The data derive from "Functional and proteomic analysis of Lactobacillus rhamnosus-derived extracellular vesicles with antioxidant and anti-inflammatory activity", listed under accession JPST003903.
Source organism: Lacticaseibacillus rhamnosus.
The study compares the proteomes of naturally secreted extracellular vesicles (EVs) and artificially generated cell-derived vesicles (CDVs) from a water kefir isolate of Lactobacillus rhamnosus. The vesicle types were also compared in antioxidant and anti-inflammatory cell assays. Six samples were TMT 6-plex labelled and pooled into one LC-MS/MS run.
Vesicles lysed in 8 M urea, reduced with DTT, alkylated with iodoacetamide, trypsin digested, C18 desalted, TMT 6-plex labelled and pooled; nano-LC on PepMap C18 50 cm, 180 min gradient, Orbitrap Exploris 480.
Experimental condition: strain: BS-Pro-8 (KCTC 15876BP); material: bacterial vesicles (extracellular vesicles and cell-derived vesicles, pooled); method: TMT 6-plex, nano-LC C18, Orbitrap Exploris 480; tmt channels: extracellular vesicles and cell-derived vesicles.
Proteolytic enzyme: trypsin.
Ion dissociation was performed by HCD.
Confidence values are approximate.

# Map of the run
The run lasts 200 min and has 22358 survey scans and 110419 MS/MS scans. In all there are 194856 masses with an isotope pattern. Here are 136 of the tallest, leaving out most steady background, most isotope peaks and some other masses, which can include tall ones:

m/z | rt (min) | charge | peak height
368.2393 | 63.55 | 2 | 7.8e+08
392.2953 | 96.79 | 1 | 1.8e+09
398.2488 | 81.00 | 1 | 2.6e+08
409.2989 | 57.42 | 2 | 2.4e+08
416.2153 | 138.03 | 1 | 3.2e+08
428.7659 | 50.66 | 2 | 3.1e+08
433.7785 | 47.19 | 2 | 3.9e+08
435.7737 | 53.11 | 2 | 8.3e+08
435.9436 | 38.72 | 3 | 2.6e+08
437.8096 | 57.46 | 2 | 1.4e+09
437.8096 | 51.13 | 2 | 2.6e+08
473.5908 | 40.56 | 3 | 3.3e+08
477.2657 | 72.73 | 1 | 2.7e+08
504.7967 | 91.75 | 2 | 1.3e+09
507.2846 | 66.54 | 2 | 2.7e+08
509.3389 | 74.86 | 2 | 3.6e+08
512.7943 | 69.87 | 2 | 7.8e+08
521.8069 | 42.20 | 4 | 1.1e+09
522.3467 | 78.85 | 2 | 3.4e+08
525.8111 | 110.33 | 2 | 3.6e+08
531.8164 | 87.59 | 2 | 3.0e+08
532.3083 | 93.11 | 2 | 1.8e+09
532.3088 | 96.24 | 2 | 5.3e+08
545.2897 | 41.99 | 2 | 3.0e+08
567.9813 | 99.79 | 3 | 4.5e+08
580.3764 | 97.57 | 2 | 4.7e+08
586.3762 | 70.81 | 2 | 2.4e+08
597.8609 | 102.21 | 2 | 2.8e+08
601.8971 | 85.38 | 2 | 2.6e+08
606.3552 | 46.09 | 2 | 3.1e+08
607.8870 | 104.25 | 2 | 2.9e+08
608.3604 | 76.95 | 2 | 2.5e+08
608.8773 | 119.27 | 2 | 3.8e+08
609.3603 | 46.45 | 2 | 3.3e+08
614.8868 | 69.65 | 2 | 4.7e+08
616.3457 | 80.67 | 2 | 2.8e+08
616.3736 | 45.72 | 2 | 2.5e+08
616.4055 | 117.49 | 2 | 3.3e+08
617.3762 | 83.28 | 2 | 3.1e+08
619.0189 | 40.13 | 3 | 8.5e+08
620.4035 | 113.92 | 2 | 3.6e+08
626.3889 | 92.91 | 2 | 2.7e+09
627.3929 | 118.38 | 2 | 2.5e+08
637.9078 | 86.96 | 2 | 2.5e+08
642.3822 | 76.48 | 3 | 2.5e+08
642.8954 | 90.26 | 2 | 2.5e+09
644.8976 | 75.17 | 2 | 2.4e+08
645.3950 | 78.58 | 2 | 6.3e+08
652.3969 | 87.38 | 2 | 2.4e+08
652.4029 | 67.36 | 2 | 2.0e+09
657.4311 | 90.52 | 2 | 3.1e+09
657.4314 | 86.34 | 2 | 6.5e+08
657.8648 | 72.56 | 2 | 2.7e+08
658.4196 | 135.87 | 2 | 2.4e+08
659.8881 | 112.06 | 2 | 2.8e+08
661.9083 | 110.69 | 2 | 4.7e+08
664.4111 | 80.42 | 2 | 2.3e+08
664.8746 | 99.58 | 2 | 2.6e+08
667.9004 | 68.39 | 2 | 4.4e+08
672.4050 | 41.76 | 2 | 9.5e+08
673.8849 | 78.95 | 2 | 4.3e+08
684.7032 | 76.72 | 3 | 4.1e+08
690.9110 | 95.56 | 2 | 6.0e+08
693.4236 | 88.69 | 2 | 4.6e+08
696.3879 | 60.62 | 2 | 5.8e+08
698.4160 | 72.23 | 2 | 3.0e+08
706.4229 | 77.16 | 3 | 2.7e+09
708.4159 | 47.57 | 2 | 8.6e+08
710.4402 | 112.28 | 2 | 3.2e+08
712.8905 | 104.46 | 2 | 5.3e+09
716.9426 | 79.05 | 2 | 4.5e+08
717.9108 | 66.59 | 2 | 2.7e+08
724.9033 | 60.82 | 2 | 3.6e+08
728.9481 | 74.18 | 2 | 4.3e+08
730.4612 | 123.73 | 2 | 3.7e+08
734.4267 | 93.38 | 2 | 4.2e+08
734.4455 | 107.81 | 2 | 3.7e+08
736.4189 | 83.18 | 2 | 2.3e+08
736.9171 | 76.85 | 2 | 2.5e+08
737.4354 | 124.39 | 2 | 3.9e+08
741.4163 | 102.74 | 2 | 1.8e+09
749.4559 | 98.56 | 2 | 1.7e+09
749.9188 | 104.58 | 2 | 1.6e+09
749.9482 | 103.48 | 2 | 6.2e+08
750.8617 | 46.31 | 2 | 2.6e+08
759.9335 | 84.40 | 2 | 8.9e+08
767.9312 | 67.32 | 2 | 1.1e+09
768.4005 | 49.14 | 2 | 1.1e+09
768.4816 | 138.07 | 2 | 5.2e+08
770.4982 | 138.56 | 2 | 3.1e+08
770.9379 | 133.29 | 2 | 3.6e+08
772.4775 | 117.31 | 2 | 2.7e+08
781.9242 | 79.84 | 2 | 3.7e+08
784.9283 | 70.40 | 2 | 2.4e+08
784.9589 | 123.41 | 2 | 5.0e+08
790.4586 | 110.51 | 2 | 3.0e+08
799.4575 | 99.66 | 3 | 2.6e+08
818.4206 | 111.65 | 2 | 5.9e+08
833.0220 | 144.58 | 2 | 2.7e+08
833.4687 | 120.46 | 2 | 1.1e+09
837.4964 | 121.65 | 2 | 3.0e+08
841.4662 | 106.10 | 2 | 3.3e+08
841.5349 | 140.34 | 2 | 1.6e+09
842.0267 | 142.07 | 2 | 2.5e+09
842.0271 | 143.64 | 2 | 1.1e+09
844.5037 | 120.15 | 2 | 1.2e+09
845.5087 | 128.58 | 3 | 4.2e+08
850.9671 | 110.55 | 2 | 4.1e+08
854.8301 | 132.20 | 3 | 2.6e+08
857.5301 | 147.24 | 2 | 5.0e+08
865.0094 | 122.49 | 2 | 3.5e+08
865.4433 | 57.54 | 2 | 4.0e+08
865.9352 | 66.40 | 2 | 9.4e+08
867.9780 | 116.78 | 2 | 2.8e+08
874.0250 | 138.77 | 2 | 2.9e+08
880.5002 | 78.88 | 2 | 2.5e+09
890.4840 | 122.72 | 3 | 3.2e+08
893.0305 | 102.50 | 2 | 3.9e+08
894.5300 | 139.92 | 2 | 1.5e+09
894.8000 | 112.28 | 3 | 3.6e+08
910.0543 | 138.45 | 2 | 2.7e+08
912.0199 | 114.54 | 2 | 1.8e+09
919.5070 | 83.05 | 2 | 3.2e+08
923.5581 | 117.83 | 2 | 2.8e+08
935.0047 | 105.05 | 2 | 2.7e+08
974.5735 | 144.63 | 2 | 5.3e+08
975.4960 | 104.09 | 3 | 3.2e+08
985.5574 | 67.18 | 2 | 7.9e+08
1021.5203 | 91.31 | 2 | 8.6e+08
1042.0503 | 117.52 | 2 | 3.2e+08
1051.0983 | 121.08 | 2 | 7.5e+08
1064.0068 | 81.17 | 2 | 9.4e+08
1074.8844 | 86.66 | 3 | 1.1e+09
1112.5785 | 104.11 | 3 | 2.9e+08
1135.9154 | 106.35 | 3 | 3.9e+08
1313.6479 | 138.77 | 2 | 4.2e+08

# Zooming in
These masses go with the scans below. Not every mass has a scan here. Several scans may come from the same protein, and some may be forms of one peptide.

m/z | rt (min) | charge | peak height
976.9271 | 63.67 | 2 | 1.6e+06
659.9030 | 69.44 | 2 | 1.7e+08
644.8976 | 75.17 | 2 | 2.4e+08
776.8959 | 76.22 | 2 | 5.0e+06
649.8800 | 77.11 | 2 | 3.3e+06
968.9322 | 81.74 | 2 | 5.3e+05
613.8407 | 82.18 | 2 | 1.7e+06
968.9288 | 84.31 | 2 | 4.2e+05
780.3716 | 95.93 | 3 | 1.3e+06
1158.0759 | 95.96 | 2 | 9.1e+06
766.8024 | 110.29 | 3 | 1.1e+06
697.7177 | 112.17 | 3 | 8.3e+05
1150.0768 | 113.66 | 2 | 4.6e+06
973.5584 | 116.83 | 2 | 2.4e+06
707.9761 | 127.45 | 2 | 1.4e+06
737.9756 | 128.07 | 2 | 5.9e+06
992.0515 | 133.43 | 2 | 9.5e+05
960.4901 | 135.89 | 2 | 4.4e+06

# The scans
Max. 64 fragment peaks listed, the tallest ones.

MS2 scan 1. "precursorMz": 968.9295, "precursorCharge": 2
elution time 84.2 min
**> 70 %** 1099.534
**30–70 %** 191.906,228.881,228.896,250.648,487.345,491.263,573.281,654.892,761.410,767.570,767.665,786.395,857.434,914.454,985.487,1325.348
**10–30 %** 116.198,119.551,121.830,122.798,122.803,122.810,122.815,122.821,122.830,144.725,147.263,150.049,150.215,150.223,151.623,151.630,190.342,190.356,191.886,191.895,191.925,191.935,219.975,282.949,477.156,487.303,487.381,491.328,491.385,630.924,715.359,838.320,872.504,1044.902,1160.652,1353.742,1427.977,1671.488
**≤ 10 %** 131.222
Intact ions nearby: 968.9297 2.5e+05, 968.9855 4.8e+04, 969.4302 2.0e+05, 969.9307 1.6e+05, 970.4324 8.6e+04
Assigned peaks: y9 = 838.320 | b3 = 573.281 | b5 = 715.359 | b6 = 786.395 | b7 = 857.434 | b8 = 914.454 | b9 = 985.487 | b10 = 1099.534
Candidates: {"(tmt)-DNNAAAAGANPAAGMGGM(ox)M": "50%", "(tmt)-DNNAAAAGANPAAGM(ox)GGMM": "35%"}

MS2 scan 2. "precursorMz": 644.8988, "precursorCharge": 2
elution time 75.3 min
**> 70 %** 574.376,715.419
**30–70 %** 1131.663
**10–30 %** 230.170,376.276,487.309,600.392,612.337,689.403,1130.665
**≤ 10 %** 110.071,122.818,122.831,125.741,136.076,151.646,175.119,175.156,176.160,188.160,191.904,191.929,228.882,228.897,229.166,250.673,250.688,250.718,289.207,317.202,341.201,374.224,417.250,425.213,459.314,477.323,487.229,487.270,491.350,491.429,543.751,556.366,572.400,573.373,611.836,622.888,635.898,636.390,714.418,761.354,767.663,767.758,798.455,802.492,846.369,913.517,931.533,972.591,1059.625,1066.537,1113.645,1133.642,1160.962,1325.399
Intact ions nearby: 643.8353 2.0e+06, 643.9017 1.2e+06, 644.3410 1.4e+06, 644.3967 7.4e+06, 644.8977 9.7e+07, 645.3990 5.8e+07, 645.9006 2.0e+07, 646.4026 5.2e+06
Assigned peaks: y1 = 376.276 | y2 = 477.323 | y3 = 574.376 | y4 = 689.403 | y5 = 802.492 | y7 = 972.591 | b1 = 317.202 | b2 = 374.224 | b3 = 487.309 | b4 = 600.392 | b5 = 715.419 | b7 = 913.517 | y3-H2O = 556.366 | a1 = 289.207 | a3 = 459.314 | a4 = 572.400 | p-H2O²⁺ = 635.898 | p-NH3²⁺ = 636.390 | whole tag = 230.170
Candidates: {"(tmt)-SGIIDPTK(tmt)": "99%"}

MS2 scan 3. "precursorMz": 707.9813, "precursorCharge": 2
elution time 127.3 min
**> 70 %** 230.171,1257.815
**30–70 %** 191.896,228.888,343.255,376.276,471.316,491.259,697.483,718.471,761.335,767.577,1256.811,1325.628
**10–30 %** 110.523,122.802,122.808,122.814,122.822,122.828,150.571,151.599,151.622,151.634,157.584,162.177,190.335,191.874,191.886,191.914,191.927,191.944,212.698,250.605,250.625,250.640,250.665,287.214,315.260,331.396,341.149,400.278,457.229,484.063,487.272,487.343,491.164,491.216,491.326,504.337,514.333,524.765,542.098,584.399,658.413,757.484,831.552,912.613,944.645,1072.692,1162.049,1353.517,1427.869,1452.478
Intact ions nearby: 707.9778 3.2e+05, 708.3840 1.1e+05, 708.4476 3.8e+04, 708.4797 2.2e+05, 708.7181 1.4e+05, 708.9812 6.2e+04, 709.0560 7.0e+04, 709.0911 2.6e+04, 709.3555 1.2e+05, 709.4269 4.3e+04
Assigned peaks: y1 = 376.276 | y2 = 504.337 | y4 = 718.471 | y5 = 831.552 | y6 = 944.645 | y8 = 1072.692 | b1 = 343.255 | b2 = 400.278 | b3 = 471.316 | b4 = 584.399 | b5 = 697.483 | a1 = 315.260 | whole tag = 230.171
Candidates: {"(tmt)-IGALITIQK(tmt)": "90%"}

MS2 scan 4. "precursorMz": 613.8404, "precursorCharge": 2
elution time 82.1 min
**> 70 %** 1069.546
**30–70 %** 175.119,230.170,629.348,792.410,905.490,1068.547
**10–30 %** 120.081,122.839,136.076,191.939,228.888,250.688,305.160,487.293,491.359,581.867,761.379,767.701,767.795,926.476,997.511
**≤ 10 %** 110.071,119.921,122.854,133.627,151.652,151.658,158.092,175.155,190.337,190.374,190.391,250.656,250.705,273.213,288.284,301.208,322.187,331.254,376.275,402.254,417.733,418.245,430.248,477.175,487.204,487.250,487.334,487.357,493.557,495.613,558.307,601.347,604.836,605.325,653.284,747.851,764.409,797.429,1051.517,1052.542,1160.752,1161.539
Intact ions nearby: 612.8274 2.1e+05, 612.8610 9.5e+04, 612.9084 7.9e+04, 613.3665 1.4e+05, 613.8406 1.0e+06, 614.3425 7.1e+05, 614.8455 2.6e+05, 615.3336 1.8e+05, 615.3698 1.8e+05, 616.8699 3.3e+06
Assigned peaks: y1 = 175.119 | y2 = 322.187 | y6 = 797.429 | y7 = 926.476 | b1 = 301.208 | b2 = 430.248 | b3 = 558.307 | b4 = 629.348 | b5 = 792.410 | b6 = 905.490 | b7 = 1052.542 | y1-NH3 = 158.092 | y2-NH3 = 305.160 | y3-NH3 = 418.245 | a1 = 273.213 | a2 = 402.254 | a4 = 601.347 | a5 = 764.409 | p-H2O²⁺ = 604.836 | p-NH3²⁺ = 605.325 | immonium F = 120.081 | immonium Y = 136.076 | whole tag = 230.170
Candidates: {"(tmt)-AEQAYLFR": "99%"}

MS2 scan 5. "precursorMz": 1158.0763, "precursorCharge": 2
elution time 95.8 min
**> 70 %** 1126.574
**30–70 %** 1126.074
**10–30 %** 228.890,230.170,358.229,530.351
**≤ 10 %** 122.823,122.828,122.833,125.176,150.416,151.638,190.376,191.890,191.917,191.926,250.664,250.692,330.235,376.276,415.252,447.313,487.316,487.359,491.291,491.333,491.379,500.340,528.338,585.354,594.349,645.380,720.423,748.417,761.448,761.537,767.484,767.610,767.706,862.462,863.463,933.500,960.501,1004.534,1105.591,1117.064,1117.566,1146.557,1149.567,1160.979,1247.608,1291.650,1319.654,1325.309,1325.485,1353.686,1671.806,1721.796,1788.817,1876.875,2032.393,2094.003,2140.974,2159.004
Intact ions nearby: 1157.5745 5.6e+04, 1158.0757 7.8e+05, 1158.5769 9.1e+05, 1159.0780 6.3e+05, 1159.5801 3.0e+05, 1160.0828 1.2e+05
Assigned peaks: y1 = 376.276 | y2 = 447.313 | y3 = 594.349 | b1 = 358.229 | b2 = 415.252 | b3 = 528.338 | b4 = 585.354 | b5 = 748.417 | b6 = 862.462 | b7 = 933.500 | b8 = 1004.534 | b9 = 1105.591 | b11 = 1291.650 | b14 = 1721.796 | y3-CH4SO = 530.351 | y4-CH4SO = 645.380 | y6-CH4SO = 960.501 | y8-CH4SO = 1146.557 | y9-CH4SO = 1247.608 | a1 = 330.235 | a3 = 500.340 | a5 = 720.423 | p-CH4SO²⁺ = 1126.074 | p-NH3²⁺ = 1149.567 | whole tag = 230.170 | b6 iso1 = 863.463 | p-CH4SO²⁺ iso1 = 1126.574
Candidates: {"(tmt)-QGIGYNAATGEWEDM(ox)AK(tmt)": "99%"}

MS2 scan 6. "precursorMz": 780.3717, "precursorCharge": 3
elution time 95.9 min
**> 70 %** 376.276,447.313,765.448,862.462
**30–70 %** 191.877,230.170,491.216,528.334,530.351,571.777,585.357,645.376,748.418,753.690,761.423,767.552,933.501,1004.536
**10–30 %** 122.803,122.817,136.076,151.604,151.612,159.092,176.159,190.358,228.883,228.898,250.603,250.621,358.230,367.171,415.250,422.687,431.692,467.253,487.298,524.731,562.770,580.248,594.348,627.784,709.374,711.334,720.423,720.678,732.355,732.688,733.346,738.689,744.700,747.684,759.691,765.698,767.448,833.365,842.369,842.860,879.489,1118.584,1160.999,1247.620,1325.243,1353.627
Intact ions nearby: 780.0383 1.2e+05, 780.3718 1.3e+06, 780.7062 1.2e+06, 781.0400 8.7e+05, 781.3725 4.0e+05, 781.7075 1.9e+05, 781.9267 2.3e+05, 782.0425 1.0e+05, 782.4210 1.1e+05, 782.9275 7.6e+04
Relative to scan 5, this peptide measures about 23.96 Da heavier. Recurring here: that scan's b4, b5, b6, b7, b8, y1, y2 and y3.
Assigned peaks: y1 = 376.276 | y2 = 447.313 | y3 = 594.348 | y4²⁺ = 367.171 | y5²⁺ = 431.692 | y6²⁺ = 524.731 | b1 = 358.230 | b2 = 415.250 | b3 = 528.334 | b4 = 585.357 | b5 = 748.418 | b6 = 862.462 | b7 = 933.501 | b8 = 1004.536 | y3-CH4SO = 530.351 | y5-H2O²⁺ = 422.687 | y7-H2O²⁺ = 580.248 | a5 = 720.423 | immonium Y = 136.076 | immonium W = 159.092 | whole tag = 230.170
Candidates: {"(tmt)-QGIGYNAATGEWEDM(ox)AK(tmt) plus an aluminium ion in place of three protons (+23.958 Da), site not determined": "90%"}

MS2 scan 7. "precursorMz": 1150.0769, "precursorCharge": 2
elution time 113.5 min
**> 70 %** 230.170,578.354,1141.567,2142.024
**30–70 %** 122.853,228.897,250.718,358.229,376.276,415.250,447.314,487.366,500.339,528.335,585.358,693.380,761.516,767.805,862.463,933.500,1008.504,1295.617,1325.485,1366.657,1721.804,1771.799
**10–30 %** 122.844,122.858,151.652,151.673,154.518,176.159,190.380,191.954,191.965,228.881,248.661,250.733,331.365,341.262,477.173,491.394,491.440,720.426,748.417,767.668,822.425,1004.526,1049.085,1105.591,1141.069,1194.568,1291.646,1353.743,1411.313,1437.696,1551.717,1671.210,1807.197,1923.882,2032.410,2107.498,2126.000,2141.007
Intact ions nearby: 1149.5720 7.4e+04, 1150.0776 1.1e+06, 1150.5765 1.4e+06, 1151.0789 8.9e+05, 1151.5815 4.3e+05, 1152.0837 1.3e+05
Relative to scan 5, the neutral mass is about 16.00 Da lighter. The peaks in common include that scan's b6, b7, b8, b9, b11, b14, y1 and y2. Shifted by that mass: that scan's y3 to 578.354.
Assigned peaks: y1 = 376.276 | y2 = 447.314 | y3 = 578.354 | y4 = 693.380 | y5 = 822.425 | y6 = 1008.504 | y8 = 1194.568 | y9 = 1295.617 | y10 = 1366.657 | y11 = 1437.696 | y12 = 1551.717 | y14 = 1771.799 | b1 = 358.229 | b2 = 415.250 | b3 = 528.335 | b4 = 585.358 | b5 = 748.417 | b6 = 862.463 | b7 = 933.500 | b8 = 1004.526 | b9 = 1105.591 | b11 = 1291.646 | b14 = 1721.804 | b16 = 1923.882 | a3 = 500.339 | a5 = 720.426 | p-H2O²⁺ = 1141.069 | p-NH3²⁺ = 1141.567 | whole tag = 230.170
Candidates: {"(tmt)-QGIGYNAATGEWEDMAK(tmt)": "99%"}

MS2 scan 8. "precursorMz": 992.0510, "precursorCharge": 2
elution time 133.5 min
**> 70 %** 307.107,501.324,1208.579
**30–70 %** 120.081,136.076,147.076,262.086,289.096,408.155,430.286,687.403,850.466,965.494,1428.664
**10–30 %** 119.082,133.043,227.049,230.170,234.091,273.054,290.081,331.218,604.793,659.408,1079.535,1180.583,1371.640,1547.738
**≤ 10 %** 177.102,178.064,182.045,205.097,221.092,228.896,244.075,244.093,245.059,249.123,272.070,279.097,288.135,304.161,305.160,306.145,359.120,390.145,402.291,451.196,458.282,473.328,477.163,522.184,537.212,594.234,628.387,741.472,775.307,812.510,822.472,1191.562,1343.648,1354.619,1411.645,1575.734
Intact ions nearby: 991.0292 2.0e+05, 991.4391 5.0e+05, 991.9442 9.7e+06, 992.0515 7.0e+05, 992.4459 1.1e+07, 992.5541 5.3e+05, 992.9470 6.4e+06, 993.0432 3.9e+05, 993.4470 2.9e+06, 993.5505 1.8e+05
Assigned peaks: y2 = 304.161 | b2 = 458.282 | b4 = 628.387 | b5 = 741.472 | b6 = 812.510 | a2 = 430.286 | whole tag = 230.170
Candidates: {"(tmt)-VEVAIAPDLQVVTDER": "90%"}

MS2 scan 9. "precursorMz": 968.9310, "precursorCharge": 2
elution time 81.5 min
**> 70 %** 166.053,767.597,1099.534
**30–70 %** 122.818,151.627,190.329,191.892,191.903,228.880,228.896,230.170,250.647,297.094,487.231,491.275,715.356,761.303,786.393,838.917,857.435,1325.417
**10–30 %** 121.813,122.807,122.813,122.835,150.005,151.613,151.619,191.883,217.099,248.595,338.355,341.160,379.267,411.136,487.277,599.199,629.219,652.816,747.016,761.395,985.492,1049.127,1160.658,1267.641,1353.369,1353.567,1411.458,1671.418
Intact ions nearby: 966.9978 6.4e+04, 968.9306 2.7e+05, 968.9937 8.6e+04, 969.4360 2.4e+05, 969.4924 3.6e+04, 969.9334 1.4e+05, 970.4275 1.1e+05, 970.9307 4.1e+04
Assigned peaks: y1 = 166.053 | y2 = 297.094 | y4 = 411.136 | y6 = 599.199 | b5 = 715.356 | b6 = 786.393 | b7 = 857.435 | b9 = 985.492 | b10 = 1099.534 | whole tag = 230.170
Candidates: {"(tmt)-DNNAAAAGANPAAGMGGMM(ox)": "98%"}

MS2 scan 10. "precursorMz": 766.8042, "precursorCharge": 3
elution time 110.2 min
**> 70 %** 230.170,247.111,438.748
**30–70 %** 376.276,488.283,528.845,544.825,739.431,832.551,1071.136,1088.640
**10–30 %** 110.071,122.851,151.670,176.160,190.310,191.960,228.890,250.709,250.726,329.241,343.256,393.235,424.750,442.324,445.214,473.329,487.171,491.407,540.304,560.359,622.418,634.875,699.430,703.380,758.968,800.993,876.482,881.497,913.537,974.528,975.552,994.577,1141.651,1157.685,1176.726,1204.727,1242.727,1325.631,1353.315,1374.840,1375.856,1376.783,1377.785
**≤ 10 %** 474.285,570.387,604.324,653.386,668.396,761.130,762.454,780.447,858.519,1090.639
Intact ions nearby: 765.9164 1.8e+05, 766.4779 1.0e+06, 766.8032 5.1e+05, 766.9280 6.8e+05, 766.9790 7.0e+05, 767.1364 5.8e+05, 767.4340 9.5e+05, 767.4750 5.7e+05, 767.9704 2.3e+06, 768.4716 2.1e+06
Assigned peaks: y1 = 376.276 | y2 = 473.329 | y4 = 699.430 | y5²⁺ = 528.845 | b1 = 343.256 | b6 = 858.519 | b10 = 1242.727 | b13²⁺ = 913.537 | p-NH3³⁺ = 761.130 | whole tag = 230.170
Candidates: {"(tmt)-LLTTEAVVADK(tmt)PEPK(tmt)": "45%"}

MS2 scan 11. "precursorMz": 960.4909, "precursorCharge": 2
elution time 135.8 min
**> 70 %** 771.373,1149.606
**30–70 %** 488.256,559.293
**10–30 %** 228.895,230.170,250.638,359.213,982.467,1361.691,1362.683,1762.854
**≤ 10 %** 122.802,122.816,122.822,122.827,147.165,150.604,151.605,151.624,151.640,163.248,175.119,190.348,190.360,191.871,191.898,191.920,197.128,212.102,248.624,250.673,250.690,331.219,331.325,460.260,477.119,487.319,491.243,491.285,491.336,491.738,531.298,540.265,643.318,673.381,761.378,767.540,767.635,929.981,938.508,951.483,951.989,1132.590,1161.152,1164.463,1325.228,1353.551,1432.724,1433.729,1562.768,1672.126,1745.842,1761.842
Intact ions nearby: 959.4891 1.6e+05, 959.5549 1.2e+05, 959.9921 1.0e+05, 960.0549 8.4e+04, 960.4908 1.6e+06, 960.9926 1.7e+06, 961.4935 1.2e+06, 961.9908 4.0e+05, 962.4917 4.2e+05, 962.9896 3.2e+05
Assigned peaks: y1 = 175.119 | y5 = 643.318 | y8 = 938.508 | y10 = 1149.606 | y12 = 1361.691 | y13 = 1432.724 | b1 = 359.213 | b2 = 488.256 | b3 = 559.293 | b5 = 771.373 | b7 = 982.467 | a1 = 331.219 | a2 = 460.260 | a3 = 531.298 | p-H2O²⁺ = 951.483 | PV internal = 197.128 | PN internal = 212.102 | whole tag = 230.170 | p-H2O²⁺ iso1 = 951.989 | y12 iso1 = 1362.683 | y13 iso1 = 1433.729
Candidates: {"(tmt)-EEAPDPNPVVSFFSR": "99%"}

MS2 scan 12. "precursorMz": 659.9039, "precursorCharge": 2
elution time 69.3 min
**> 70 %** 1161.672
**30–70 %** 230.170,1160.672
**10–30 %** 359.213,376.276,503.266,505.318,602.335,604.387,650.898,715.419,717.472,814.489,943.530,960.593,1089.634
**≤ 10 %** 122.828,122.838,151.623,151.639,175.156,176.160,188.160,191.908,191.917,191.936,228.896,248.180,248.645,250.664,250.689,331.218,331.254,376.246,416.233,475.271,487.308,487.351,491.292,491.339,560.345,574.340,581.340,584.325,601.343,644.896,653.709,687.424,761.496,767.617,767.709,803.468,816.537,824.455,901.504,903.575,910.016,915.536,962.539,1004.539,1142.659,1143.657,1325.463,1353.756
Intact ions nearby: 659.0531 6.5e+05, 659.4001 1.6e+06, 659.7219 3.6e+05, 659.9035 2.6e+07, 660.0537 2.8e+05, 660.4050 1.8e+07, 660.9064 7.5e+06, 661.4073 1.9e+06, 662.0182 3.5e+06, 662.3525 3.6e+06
Assigned peaks: y1 = 376.276 | y2 = 505.318 | y3 = 604.387 | y4 = 717.472 | y5 = 816.537 | y6 = 903.575 | y7 = 960.593 | b1 = 359.213 | b2 = 416.233 | b3 = 503.266 | b4 = 602.335 | b5 = 715.419 | b6 = 814.489 | b7 = 943.530 | y2-H2O = 487.308 | b4-H2O = 584.325 | a1 = 331.218 | a3 = 475.271 | a4 = 574.340 | a5 = 687.424 | a7 = 915.536 | p-H2O²⁺ = 650.898 | whole tag = 230.170
Candidates: {"(tmt)-EGSVIVEK(tmt)": "99%"}

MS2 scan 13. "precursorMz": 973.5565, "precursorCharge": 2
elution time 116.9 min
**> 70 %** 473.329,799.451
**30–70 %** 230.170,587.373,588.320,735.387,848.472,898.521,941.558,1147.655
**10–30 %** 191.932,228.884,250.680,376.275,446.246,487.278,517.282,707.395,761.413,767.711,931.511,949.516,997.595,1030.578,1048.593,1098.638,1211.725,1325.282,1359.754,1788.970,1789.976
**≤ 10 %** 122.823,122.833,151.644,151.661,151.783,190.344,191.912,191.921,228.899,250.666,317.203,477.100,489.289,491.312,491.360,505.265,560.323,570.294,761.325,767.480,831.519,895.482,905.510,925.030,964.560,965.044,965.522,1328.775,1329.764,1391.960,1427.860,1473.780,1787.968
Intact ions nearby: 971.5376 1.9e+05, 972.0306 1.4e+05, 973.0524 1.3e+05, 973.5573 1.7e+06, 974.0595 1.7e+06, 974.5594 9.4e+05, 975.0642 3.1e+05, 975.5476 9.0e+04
Assigned peaks: y1 = 376.275 | y2 = 473.329 | y3 = 587.373 | y5 = 799.451 | y6 = 898.521 | y7 = 997.595 | y8 = 1098.638 | y9 = 1211.725 | b1 = 317.203 | b2 = 446.246 | b3 = 517.282 | b4 = 588.320 | b5 = 735.387 | b6 = 848.472 | b7 = 949.516 | b8 = 1048.593 | b9 = 1147.655 | b12 = 1473.780 | b7-H2O = 931.511 | b8-H2O = 1030.578 | a3 = 489.289 | a4 = 560.323 | a5 = 707.395 | p-H2O²⁺ = 964.560 | p-NH3²⁺ = 965.044 | whole tag = 230.170
Candidates: {"(tmt)-SEAAFITVVPDNPK(tmt)": "99%"}

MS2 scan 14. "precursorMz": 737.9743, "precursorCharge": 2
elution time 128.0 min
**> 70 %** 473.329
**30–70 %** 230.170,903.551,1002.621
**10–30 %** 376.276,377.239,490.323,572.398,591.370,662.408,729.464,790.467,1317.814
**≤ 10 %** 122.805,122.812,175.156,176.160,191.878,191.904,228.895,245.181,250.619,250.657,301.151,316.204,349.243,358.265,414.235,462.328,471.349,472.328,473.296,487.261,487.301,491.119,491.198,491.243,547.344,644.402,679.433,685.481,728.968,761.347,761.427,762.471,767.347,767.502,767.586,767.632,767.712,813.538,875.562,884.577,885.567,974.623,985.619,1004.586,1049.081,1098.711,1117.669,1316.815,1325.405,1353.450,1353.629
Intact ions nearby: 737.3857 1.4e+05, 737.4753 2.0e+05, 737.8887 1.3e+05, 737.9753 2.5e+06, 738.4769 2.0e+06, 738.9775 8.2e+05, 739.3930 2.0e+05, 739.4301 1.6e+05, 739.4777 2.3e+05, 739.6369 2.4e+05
Assigned peaks: y1 = 376.276 | y2 = 473.329 | y3 = 572.398 | y4 = 685.481 | y5 = 813.538 | y6 = 884.577 | y7 = 985.619 | y8 = 1098.711 | b1 = 377.239 | b2 = 490.323 | b3 = 591.370 | b4 = 662.408 | b5 = 790.467 | b6 = 903.551 | b7 = 1002.621 | y1-H2O = 358.265 | b4-H2O = 644.402 | a1 = 349.243 | a2 = 462.328 | a5 = 762.471 | a7 = 974.623 | p-H2O²⁺ = 728.968 | p-NH3²⁺ = 729.464 | TAQ internal = 301.151 | LTAQ internal = 414.235 | whole tag = 230.170
Candidates: {"(tmt)-FLTAQLVPK(tmt)": "99%"}

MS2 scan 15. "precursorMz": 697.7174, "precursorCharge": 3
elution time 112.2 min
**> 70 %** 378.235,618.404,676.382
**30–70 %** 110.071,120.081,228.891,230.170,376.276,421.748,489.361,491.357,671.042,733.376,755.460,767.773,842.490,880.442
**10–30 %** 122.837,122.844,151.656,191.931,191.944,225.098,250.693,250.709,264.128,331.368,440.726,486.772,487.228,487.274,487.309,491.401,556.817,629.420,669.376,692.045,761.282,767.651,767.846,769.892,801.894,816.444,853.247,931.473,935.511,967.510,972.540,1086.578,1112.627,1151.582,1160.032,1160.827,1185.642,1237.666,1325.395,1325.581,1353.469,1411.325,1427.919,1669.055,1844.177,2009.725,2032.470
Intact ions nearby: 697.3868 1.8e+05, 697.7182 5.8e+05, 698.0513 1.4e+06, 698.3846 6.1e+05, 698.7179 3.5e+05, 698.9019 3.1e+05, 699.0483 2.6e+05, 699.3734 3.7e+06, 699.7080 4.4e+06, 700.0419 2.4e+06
Assigned peaks: y1 = 376.276 | y2 = 489.361 | y3 = 618.404 | y4 = 755.460 | y4²⁺ = 378.235 | y5 = 842.490 | y5²⁺ = 421.748 | y8 = 1112.627 | y8²⁺ = 556.817 | b4 = 733.376 | b5 = 880.442 | b12²⁺ = 801.894 | b4-CH4SO = 669.376 | b5-CH4SO = 816.444 | b7-CH4SO = 972.540 | b8-CH4SO = 1086.578 | b9-CH4SO = 1185.642 | p-CH4SO³⁺ = 676.382 | p-NH3³⁺ = 692.045 | SH internal = 225.098 | immonium H = 110.071 | immonium F = 120.081 | whole tag = 230.170
Candidates: {"(tmt)-M(ox)QLDFVGNVSHELK(tmt)": "99%"}

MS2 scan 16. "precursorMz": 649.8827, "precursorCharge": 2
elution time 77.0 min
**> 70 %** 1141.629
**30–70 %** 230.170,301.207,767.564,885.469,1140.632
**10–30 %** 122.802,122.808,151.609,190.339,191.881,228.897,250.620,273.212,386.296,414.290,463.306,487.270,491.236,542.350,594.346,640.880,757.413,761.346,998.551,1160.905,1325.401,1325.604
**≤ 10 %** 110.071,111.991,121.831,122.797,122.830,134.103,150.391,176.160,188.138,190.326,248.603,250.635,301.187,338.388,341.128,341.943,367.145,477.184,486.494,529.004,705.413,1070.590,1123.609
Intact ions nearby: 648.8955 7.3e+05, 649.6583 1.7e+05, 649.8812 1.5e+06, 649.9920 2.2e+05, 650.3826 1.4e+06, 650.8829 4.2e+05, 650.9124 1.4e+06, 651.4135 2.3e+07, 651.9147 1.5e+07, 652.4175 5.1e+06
Assigned peaks: y2 = 463.306 | y3 = 594.346 | y4 = 757.413 | y5 = 885.469 | y6 = 998.551 | b1 = 301.207 | b2 = 414.290 | b3 = 542.350 | b4 = 705.413 | a1 = 273.212 | a2 = 386.296 | p-H2O²⁺ = 640.880 | whole tag = 230.170
Candidates: {"(tmt)-AIQYMSK(tmt)": "99%"}

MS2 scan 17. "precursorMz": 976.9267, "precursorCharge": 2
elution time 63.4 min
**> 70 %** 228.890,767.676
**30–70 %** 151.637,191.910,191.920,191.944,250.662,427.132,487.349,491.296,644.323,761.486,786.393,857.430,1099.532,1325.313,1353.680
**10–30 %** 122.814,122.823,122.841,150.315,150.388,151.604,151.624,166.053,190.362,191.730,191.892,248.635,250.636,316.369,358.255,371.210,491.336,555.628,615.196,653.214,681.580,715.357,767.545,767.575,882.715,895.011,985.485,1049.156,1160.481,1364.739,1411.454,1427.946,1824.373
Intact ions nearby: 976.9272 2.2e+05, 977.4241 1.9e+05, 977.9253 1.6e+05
Against scan 9, this peptide measures about 15.99 Da heavier. Recurring here: that scan's b5, b6, b7, b9, b10 and y1. Shifted by that mass: scan 9's y4 to 427.132, y6 to 615.196.
Assigned peaks: y1 = 166.053 | y4 = 427.132 | y6 = 615.196 | b4 = 644.323 | b5 = 715.357 | b6 = 786.393 | b7 = 857.430 | b9 = 985.485 | b10 = 1099.532
Candidates: {"(tmt)-DNNAAAAGANPAAGMGGM(ox)M(ox)": "95%"}

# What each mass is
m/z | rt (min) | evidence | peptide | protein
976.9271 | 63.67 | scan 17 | (tmt)-DNNAAAAGANPAAGMGGM(ox)M(ox) | groL
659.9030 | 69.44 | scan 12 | (tmt)-EGSVIVEK(tmt) | groL
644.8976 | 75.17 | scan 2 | (tmt)-SGIIDPTK(tmt) | groL
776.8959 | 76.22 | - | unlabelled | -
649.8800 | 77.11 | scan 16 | (tmt)-AIQYMSK(tmt) | dacA
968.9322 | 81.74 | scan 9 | (tmt)-DNNAAAAGANPAAGMGGMM(ox) | groL
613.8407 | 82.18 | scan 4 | (tmt)-AEQAYLFR | histidine kinase (A0AAX0K5C7)
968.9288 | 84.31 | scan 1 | (tmt)-DNNAAAAGANPAAGMGGM(ox)M (site uncertain) | groL
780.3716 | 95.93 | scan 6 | (tmt)-QGIGYNAATGEWEDM(ox)AK(tmt), carrying an aluminium ion in place of three protons (+23.958 Da) at an undetermined site | groL
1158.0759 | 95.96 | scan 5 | (tmt)-QGIGYNAATGEWEDM(ox)AK(tmt) | groL
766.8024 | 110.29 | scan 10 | (tmt)-LLTTEAVVADK(tmt)PEPK(tmt) (only a guess) | groL, if the peptide is right
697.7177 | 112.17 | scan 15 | (tmt)-M(ox)QLDFVGNVSHELK(tmt) | histidine kinase (A0AAX0K5C7)
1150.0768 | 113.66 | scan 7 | (tmt)-QGIGYNAATGEWEDMAK(tmt) | groL
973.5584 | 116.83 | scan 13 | (tmt)-SEAAFITVVPDNPK(tmt) | histidine kinase (A0AAX0K5C7)
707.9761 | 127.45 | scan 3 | (tmt)-IGALITIQK(tmt) | dacA
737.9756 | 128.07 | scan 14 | (tmt)-FLTAQLVPK(tmt) | dacA
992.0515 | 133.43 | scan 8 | (tmt)-VEVAIAPDLQVVTDER | histidine kinase (A0AAX0K5C7)
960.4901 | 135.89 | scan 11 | (tmt)-EEAPDPNPVVSFFSR | dacA

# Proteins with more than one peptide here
- Scans 1, 2, 5, 6, 7, 9, 12 and 17: 4 peptides of Chaperonin GroEL (groL, A0AAP8J127). These scans cover residues 458-465, 471-495 and 526-544 of its 544 residues. Scan 10 may belong here too.
- Scans 3, 11, 14 and 16: 4 peptides of Diadenylate cyclase (dacA, A0A2A5L6R6). These scans cover residues 121-127, 130-138 and 250-273 of its 285 residues.
- Scans 4, 8, 13 and 15: 4 peptides of histidine kinase (BWR10_04245, A0AAX0K5C7). These scans cover residues 62-75, 104-111, 328-341 and 426-441 of its 555 residues.